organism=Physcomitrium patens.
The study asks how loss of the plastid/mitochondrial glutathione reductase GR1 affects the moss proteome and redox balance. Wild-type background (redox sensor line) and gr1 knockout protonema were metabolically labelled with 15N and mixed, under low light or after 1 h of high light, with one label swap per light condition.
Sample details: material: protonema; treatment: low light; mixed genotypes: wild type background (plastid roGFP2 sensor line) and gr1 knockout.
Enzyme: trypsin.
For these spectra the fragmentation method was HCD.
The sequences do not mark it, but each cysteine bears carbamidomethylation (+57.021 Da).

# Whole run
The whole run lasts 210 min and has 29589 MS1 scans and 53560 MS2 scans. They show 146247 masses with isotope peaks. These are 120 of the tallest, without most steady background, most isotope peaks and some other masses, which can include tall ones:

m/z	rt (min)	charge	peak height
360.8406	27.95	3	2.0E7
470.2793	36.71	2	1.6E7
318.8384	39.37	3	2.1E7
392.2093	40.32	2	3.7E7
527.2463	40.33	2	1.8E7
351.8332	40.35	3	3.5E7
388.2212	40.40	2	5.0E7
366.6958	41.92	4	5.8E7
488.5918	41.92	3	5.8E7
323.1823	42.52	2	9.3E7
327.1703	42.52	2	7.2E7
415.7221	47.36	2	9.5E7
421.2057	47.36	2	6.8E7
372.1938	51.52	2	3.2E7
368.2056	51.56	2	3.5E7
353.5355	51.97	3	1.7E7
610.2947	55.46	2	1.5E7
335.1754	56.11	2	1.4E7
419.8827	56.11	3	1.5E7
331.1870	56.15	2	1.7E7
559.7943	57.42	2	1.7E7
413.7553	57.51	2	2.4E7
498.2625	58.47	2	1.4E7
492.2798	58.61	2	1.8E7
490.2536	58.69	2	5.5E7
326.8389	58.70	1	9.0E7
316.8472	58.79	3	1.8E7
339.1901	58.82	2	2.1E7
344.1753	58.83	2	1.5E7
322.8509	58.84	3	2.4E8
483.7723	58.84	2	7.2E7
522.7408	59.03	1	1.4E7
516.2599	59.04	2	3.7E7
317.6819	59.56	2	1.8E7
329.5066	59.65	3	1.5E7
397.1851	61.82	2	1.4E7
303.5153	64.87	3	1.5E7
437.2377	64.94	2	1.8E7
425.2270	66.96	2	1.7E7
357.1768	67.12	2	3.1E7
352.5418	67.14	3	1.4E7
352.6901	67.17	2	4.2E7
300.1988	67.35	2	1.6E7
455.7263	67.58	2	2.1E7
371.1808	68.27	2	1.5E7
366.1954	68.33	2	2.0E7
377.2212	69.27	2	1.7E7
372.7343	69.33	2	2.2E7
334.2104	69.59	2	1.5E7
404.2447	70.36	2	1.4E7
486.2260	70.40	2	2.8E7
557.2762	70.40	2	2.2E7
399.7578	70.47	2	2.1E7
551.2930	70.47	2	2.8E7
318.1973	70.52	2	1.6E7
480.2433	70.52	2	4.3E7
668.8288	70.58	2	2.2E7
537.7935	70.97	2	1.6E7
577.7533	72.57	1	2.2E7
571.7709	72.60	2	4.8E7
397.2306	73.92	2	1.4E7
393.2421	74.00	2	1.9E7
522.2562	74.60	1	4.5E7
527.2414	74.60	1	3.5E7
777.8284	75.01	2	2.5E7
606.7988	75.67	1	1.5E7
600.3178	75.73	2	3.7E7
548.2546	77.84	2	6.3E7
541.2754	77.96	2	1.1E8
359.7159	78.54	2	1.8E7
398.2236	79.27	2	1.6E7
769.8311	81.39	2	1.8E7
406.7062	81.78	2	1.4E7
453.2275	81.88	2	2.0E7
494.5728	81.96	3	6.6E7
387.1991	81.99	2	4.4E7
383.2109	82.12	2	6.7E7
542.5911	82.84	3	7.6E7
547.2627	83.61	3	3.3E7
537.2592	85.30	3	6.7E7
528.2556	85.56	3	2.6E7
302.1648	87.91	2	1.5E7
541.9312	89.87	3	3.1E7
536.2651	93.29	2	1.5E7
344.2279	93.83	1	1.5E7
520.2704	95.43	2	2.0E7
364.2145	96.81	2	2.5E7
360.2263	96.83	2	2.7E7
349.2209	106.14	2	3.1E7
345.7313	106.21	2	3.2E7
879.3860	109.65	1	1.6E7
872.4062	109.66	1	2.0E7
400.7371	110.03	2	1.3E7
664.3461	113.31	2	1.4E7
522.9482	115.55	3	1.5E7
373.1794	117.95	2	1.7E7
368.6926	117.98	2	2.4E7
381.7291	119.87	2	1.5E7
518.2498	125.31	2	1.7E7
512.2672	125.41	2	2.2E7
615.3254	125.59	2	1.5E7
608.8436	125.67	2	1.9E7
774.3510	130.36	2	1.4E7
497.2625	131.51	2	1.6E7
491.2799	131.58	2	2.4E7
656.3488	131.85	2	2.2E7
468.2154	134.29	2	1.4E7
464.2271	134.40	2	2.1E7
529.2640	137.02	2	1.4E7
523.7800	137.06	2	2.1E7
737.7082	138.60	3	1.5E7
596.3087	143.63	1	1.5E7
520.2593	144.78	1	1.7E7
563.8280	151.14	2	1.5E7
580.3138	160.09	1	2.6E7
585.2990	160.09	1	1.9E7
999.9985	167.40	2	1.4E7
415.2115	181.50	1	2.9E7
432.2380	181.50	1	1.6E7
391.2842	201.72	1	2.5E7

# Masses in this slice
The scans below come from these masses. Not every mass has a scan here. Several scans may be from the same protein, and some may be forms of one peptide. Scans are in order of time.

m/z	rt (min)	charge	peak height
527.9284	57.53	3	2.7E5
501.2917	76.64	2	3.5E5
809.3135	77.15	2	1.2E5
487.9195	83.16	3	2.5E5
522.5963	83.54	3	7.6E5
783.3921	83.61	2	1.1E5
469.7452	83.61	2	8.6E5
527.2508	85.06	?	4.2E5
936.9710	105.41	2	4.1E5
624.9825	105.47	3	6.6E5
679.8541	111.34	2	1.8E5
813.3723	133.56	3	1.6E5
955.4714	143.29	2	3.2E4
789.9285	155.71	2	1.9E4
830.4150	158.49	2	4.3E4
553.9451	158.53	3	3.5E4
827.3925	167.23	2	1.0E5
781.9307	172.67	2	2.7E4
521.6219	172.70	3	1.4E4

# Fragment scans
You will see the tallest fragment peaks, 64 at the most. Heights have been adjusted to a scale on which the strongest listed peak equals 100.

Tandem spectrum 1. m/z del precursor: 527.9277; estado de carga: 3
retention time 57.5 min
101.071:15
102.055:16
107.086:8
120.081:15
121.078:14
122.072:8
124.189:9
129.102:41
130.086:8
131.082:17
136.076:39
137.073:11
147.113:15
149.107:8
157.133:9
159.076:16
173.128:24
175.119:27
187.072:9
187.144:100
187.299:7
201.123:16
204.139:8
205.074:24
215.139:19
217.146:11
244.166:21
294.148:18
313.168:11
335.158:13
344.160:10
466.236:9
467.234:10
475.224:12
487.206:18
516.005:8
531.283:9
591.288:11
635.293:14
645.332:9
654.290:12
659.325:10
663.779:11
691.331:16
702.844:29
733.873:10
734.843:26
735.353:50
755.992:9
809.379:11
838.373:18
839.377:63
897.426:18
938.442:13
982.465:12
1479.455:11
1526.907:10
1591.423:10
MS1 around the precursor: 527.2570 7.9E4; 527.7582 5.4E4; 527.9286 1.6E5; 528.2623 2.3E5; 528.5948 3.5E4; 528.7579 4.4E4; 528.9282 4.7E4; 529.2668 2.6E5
Proposed sequence: ISAEDKETIETAM(+15.99)K - 0.99
Protein: Uncharacterized protein (LOC112288048, A9T7Y9)
Fragment matches: 147.113 is y1 | 294.148 is y2 | 466.236 is y4 | 938.442 is y8 | 591.288 is y10 2+ | 691.331 is y12 2+ | 734.843 is y13 2+ | 201.123 is b2 | 129.102 is y1-H2O | 130.086 is y1-NH3 | 659.325 is y12-CH4SO 2+ | 702.844 is y13-CH4SO 2+ | 173.128 is a2 | 244.166 is a3 | 102.055 is imm(E)

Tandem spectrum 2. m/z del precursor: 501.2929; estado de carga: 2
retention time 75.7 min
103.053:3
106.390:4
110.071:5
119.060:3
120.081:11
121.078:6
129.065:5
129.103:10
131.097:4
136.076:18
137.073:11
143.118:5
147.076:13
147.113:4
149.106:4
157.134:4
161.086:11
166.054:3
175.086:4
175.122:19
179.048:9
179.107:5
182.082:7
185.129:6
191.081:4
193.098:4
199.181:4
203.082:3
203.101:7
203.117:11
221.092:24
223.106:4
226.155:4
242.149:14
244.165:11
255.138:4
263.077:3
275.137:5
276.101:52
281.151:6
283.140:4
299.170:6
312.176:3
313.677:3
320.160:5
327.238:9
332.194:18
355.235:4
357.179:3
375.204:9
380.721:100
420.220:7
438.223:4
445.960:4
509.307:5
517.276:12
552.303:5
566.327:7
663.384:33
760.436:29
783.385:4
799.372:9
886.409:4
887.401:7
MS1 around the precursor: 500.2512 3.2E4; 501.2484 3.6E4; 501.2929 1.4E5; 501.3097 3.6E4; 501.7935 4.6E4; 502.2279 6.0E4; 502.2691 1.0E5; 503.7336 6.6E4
Proposed sequence: AGLPPGPPAPK - 0.99
Protein: peptidylprolyl isomerase (LOC112280945, A0A7I4FPX0)
Fragment matches: 147.113 is y1 | 244.165 is y2 | 509.307 is y5 | 566.327 is y6 | 663.384 is y7 | 332.194 is y7 2+ | 760.436 is y8 | 380.721 is y8 2+ | 129.065 is b2 | 242.149 is b3 | 129.103 is y1-H2O | 226.155 is y2-H2O | 420.220 is internal PGPPA | 517.276 is internal PPGPPA

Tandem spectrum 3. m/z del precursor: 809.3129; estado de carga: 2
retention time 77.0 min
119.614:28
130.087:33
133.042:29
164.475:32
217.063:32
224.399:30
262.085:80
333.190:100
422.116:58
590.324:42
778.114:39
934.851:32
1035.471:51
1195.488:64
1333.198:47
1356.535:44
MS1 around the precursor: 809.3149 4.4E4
Proposed sequence: M(+15.99)NCCSQDDSGIWK at M+1 - 0.90
Protein: Iron permease, FTR1-like protein (FTR1, A9U3F7)
Fragment matches: 333.190 is y2 | 590.324 is y5 | 1035.471 is y9 | 1195.488 is y10 | 262.085 is b2 | 422.116 is b3 | 130.087 is y1-NH3 | 133.042 is imm(C(cam))

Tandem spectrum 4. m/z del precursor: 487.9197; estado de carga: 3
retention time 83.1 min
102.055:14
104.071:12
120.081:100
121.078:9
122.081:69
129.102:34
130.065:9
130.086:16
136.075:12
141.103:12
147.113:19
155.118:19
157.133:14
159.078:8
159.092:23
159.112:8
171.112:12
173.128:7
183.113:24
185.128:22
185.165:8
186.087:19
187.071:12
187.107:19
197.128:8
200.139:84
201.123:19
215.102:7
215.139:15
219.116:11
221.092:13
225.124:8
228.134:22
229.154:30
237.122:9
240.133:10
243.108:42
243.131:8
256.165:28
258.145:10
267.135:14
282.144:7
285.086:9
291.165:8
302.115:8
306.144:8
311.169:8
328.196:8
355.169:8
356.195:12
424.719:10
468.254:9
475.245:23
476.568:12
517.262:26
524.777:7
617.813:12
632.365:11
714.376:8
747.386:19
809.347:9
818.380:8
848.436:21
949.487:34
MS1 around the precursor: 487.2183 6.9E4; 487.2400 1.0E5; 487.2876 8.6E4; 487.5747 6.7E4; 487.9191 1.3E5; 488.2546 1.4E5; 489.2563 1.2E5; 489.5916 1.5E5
Proposed sequence: NLADVTTDDELKK - 0.99
Protein: a variant or close relative of Polyadenylate-binding protein (LOC112291280, A9SVZ7)
Fragment matches: 147.113 is y1 | 632.365 is y5 | 747.386 is y6 | 848.436 is y7 | 424.719 is y7 2+ | 949.487 is y8 | 475.245 is y8 2+ | 524.777 is y9 2+ | 617.813 is y11 2+ | 228.134 is b2 | 129.102 is y1-H2O | 130.086 is y1-NH3 | 282.144 is b3-NH3 | 200.139 is a2 | 102.055 is imm(E)

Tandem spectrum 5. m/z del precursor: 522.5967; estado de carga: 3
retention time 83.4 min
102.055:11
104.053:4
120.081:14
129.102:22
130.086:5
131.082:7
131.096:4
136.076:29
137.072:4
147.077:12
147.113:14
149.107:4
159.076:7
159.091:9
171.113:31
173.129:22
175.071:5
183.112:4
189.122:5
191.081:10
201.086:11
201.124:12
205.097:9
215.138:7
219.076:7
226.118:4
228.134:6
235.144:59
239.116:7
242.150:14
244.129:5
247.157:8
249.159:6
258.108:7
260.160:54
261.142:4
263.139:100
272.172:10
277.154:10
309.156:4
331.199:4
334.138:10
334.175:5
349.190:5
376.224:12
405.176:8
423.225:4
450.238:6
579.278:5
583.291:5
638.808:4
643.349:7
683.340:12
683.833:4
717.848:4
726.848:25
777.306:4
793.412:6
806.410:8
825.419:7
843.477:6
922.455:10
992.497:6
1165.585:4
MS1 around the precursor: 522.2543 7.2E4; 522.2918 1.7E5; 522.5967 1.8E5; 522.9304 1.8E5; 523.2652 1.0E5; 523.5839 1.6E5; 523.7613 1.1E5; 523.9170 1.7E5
Relative to scan 1, this peptide measures about 15.99 Da lighter. Recurring here: that scan's b2 and y1. Shifted by that mass, divided by the ion's charge: that scan's y4 to 450.238, y8 to 922.455, y10 2+ to 583.291, y13 2+ to 726.848.
Proposed sequence: ISAEDKETIETAMK - 0.99
Protein: Uncharacterized protein (LOC112288048, A9T7Y9)
Fragment matches: 147.113 is y1 | 349.190 is y3 | 450.238 is y4 | 579.278 is y5 | 793.412 is y7 | 922.455 is y8 | 1165.585 is y10 | 583.291 is y10 2+ | 726.848 is y13 2+ | 201.124 is b2 | 129.102 is y1-H2O | 130.086 is y1-NH3 | 638.808 is y11-H2O 2+ | 717.848 is y13-H2O 2+ | 183.112 is b2-H2O | 173.129 is a2 | 102.055 is imm(E) | 104.053 is imm(M)

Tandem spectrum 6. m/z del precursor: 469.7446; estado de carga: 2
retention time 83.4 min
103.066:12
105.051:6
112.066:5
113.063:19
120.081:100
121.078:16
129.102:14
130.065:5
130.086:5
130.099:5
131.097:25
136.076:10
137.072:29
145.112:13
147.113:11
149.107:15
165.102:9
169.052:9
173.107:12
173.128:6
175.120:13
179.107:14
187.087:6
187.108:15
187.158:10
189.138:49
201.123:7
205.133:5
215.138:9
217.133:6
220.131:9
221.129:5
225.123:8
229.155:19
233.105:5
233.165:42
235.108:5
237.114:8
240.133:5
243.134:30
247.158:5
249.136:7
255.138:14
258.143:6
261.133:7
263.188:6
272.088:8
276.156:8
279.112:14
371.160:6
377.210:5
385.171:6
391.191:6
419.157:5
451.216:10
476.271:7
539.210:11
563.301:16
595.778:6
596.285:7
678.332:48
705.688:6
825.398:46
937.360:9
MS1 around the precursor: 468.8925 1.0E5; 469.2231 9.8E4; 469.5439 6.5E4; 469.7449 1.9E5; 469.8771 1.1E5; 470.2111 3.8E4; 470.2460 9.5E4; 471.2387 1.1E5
Proposed sequence: IFDSSLEK - 0.99
Protein: peptidylprolyl isomerase (LOC112280945, A0A7I4FPX0)
Fragment matches: 147.113 is y1 | 276.156 is y2 | 476.271 is y4 | 563.301 is y5 | 678.332 is y6 | 825.398 is y7 | 129.102 is y1-H2O | 130.086 is y1-NH3 | 258.143 is y2-H2O | 233.165 is a2 | 120.081 is imm(F)

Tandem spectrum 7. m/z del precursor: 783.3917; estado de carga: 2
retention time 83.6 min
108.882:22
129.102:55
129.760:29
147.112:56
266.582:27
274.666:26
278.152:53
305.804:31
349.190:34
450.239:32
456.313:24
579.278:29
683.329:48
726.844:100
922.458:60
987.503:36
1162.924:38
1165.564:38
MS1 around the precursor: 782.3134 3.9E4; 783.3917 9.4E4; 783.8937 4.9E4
Same neutral mass as scan 5, in a different charge state and at about the same time. The peaks in common include scan 5's y1, y3, y4, y5, y8, y10 and y13 2+.
Proposed sequence: ISAEDKETIETAMK - 0.99
Protein: Uncharacterized protein (LOC112288048, A9T7Y9)
Fragment matches: 147.112 is y1 | 278.152 is y2 | 349.190 is y3 | 450.239 is y4 | 579.278 is y5 | 922.458 is y8 | 1165.564 is y10 | 683.329 is y12 2+ | 726.844 is y13 2+ | 987.503 is b9 | 129.102 is y1-H2O

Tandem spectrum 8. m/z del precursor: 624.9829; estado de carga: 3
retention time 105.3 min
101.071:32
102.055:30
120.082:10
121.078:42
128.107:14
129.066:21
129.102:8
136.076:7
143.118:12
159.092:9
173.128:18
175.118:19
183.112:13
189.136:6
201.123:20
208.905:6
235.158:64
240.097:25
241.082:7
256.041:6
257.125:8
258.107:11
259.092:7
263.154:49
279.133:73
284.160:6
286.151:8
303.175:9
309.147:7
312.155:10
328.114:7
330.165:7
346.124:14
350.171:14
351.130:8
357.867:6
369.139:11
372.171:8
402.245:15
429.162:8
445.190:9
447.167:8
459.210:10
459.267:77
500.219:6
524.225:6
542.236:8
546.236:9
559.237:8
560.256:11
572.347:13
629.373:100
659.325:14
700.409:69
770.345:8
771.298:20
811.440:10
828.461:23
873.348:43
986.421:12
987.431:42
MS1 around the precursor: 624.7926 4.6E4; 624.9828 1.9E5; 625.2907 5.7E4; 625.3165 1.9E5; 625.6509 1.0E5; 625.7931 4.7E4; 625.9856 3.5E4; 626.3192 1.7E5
Proposed sequence: VTEDTLEEQQAGIGVQR - 0.99
Protein: Iron permease, FTR1-like protein (FTR1, A9U3F7)
Fragment matches: 175.118 is y1 | 303.175 is y2 | 402.245 is y3 | 459.267 is y4 | 572.347 is y5 | 629.373 is y6 | 700.409 is y7 | 828.461 is y8 | 201.123 is b2 | 330.165 is b3 | 445.190 is b4 | 546.236 is b5 | 659.325 is b6 | 286.151 is y2-NH3 | 811.440 is y8-NH3 | 183.112 is b2-H2O | 312.155 is b3-H2O | 770.345 is b7-H2O | 173.128 is a2 | 257.125 is internal QAG | 328.114 is internal TED-H2O | 346.124 is internal TED | 459.210 is internal EDTL | 101.071 is imm(Q) | 102.055 is imm(E)

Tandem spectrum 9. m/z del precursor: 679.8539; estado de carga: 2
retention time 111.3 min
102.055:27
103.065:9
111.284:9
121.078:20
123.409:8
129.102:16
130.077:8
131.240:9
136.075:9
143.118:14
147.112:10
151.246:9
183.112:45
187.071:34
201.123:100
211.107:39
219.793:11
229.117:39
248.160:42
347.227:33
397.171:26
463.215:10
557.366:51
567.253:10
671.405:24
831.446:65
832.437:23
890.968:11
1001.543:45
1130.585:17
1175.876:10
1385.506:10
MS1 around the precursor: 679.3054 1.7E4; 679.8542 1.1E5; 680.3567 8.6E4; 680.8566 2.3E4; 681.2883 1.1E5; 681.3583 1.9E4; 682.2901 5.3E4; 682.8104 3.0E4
Proposed sequence: EVEGICNPIVTK - 0.99
Protein: Uncharacterized protein (LOC112288048, A9T7Y9)
Fragment matches: 147.112 is y1 | 248.160 is y2 | 347.227 is y3 | 557.366 is y5 | 671.405 is y6 | 831.446 is y7 | 1001.543 is y9 | 1130.585 is y10 | 229.117 is b2 | 129.102 is y1-H2O | 211.107 is b2-H2O | 397.171 is b4-H2O | 102.055 is a1 | 201.123 is a2 | 187.071 is internal EG

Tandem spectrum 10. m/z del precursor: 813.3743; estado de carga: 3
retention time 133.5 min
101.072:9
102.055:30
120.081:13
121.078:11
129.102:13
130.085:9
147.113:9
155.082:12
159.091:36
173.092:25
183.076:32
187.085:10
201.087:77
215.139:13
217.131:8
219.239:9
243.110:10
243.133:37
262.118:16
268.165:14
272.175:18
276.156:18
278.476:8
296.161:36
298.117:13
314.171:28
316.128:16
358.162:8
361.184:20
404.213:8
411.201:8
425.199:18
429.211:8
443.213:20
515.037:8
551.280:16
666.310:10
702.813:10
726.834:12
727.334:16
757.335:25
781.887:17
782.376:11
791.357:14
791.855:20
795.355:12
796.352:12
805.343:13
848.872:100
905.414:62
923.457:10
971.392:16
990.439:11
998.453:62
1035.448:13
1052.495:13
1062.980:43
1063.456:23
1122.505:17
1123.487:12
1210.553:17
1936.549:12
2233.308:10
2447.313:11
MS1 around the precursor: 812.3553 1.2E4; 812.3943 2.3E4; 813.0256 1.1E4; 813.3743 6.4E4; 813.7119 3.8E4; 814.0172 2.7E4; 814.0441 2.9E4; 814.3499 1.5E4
Proposed sequence: EALEWLDENQSAEKEDFQEK - 0.99
Protein: Uncharacterized protein (LOC112288048, A9T7Y9)
Fragment matches: 147.113 is y1 | 276.156 is y2 | 404.213 is y3 | 551.280 is y4 | 666.310 is y5 | 795.355 is y6 | 923.457 is y7 | 1052.495 is y8 | 1210.553 is y10 | 726.834 is y12 2+ | 791.357 is y13 2+ | 848.872 is y14 2+ | 905.414 is y15 2+ | 998.453 is y16 2+ | 1062.980 is y17 2+ | 201.087 is b2 | 314.171 is b3 | 443.213 is b4 | 129.102 is y1-H2O | 130.085 is y1-NH3 | 183.076 is b2-H2O | 296.161 is b3-H2O | 425.199 is b4-H2O | 102.055 is a1 | 173.092 is a2 | 215.139 is internal LE-CO | 243.110 is internal NQ | 243.133 is internal LE | 298.117 is internal EW-H2O | 316.128 is internal EW | 358.162 is internal LDE | 411.201 is internal LEW-H2O | 429.211 is internal LEW | 101.072 is imm(Q) | 120.081 is imm(F) | 159.091 is imm(W) | 727.334 is y12 2+ isotope | 791.855 is y13 2+ isotope | 796.352 is y6 isotope

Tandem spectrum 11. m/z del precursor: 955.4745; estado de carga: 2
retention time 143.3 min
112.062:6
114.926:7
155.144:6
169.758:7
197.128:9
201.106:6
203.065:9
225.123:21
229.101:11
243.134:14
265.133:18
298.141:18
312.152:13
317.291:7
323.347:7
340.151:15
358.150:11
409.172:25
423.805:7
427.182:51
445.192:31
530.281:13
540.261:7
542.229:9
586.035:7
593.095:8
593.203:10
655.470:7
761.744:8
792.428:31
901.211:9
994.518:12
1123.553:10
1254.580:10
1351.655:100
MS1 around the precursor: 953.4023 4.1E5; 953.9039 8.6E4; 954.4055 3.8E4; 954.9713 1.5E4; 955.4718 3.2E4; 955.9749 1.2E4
Proposed sequence: ELDSIPMETTPSGLQYK at M+1 - 0.90
Protein: peptidylprolyl isomerase (LOC112280945, A0A7I4FPX0)
Fragment matches: 792.428 is y7 | 994.518 is y9 | 1123.553 is y10 | 1351.655 is y12 | 243.134 is b2 | 445.192 is b4 | 225.123 is b2-H2O | 340.151 is b3-H2O | 427.182 is b4-H2O | 540.261 is b5-H2O | 201.106 is internal PM-CO | 203.065 is internal DS | 229.101 is internal PM

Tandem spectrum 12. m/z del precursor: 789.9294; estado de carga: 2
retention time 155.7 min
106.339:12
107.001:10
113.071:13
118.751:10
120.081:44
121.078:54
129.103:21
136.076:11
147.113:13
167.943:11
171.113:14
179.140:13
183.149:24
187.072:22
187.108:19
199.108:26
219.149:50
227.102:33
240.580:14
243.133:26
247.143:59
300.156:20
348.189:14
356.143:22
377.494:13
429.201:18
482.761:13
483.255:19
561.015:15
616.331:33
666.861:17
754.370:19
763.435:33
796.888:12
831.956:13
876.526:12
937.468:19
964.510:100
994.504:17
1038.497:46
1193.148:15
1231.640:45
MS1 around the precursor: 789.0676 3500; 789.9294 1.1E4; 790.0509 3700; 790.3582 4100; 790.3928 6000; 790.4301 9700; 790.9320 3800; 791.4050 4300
Proposed sequence: VFTPEEISAM(+15.99)VLVK - 0.90
Protein: Uncharacterized protein (LOC112288048, A9T7Y9)
Fragment matches: 147.113 is y1 | 763.435 is y7 | 876.526 is y8 | 1231.640 is y11 | 616.331 is y11 2+ | 666.861 is y12 2+ | 247.143 is b2 | 348.189 is b3 | 129.103 is y1-H2O | 219.149 is a2 | 356.143 is internal PEE | 120.081 is imm(F)

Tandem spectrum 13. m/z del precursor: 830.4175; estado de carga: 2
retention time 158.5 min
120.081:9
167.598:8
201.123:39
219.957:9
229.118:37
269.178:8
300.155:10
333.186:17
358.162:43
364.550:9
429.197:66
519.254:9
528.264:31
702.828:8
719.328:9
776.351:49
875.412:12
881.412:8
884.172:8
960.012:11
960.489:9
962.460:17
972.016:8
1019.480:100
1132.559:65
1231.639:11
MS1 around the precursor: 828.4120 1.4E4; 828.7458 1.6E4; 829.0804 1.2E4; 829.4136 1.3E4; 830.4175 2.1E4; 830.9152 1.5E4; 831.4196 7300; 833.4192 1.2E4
Proposed sequence: DIEAVLGSVGAEADSAR - 0.99
Protein: Uncharacterized protein (PHYPA_001236, A0A2K1L9W1)
Fragment matches: 333.186 is y3 | 519.254 is y5 | 719.328 is y7 | 776.351 is y8 | 875.412 is y9 | 962.460 is y10 | 1019.480 is y11 | 1132.559 is y12 | 1231.639 is y13 | 229.118 is b2 | 358.162 is b3 | 429.197 is b4 | 528.264 is b5 | 201.123 is a2 | 300.155 is internal EAV

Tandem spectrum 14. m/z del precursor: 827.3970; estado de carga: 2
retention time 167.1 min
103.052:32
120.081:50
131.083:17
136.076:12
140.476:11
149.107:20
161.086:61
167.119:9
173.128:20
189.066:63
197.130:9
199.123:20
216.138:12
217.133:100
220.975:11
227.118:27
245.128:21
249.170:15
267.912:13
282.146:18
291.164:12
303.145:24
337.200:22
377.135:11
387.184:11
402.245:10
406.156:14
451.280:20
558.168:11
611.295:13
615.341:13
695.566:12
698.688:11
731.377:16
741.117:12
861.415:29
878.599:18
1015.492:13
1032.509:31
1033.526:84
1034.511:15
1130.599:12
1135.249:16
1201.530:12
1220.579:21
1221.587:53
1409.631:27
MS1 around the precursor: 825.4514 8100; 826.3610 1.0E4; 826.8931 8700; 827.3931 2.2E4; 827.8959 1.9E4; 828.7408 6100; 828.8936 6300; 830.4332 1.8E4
Proposed sequence: none found

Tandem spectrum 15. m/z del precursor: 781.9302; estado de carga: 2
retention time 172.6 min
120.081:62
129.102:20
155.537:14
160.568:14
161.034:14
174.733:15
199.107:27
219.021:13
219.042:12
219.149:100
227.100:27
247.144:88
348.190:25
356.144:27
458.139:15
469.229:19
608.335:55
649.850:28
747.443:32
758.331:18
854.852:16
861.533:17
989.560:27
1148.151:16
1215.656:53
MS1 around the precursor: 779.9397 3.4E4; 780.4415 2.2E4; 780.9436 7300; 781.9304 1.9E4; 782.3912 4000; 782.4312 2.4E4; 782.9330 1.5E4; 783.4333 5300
Against scan 12, this peptide measures about 16.00 Da lighter. Shared peaks include that scan's b2 and b3. Shifted by that mass, divided by the ion's charge: scan 12's y7 to 747.443, y11 to 1215.656, y11 2+ to 608.335.
Proposed sequence: VFTPEEISAMVLVK - 0.90
Protein: Uncharacterized protein (LOC112288048, A9T7Y9)
Fragment matches: 747.443 is y7 | 989.560 is y9 | 1215.656 is y11 | 608.335 is y11 2+ | 247.144 is b2 | 348.190 is b3 | 129.102 is y1-H2O | 649.850 is y12-H2O 2+ | 219.149 is a2 | 199.107 is internal TP | 227.100 is internal PE | 356.144 is internal PEE | 469.229 is internal PEEI | 120.081 is imm(F)

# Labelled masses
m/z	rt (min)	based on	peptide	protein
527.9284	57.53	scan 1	ISAEDKETIETAM(+15.99)K	Uncharacterized protein (A9T7Y9)
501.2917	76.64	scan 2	AGLPPGPPAPK	peptidylprolyl isomerase (A0A7I4FPX0)
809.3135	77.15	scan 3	M(+15.99)NCCSQDDSGIWK at M+1	FTR1
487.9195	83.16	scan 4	NLADVTTDDELKK	a variant or close relative of Polyadenylate-binding protein (A9SVZ7)
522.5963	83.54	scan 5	ISAEDKETIETAMK	Uncharacterized protein (A9T7Y9)
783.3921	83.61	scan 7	ISAEDKETIETAMK	Uncharacterized protein (A9T7Y9)
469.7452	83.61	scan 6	IFDSSLEK	peptidylprolyl isomerase (A0A7I4FPX0)
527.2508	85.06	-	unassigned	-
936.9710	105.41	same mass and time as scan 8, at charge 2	VTEDTLEEQQAGIGVQR	FTR1
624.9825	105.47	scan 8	VTEDTLEEQQAGIGVQR	FTR1
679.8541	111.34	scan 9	EVEGICNPIVTK	Uncharacterized protein (A9T7Y9)
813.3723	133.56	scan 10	EALEWLDENQSAEKEDFQEK	Uncharacterized protein (A9T7Y9)
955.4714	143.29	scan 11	ELDSIPMETTPSGLQYK at M+1	peptidylprolyl isomerase (A0A7I4FPX0)
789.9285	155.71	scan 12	VFTPEEISAM(+15.99)VLVK	Uncharacterized protein (A9T7Y9)
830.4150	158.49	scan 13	DIEAVLGSVGAEADSAR	Uncharacterized protein (A0A2K1L9W1)
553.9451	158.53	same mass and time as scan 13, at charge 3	DIEAVLGSVGAEADSAR	Uncharacterized protein (A0A2K1L9W1)
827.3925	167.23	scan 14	unassigned	-
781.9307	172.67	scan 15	VFTPEEISAMVLVK	Uncharacterized protein (A9T7Y9)
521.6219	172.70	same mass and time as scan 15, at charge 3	VFTPEEISAMVLVK	Uncharacterized protein (A9T7Y9)

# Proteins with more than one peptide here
- Scans 1, 5, 7, 9, 10, 12 and 15: 4 peptides of Uncharacterized protein (LOC112288048, A9T7Y9). These scans cover residues 141-154, 588-621 and 624-635 of its 662 residues.
- Scans 2, 6 and 11: 3 peptides of peptidylprolyl isomerase (LOC112280945, A0A7I4FPX0). These scans cover residues 75-85, 94-110 and 139-146 of its 222 residues.
- Scans 3 and 8: 2 peptides of Iron permease, FTR1-like protein (FTR1, A9U3F7). These scans cover residues 121-137 and 241-253 of its 303 residues.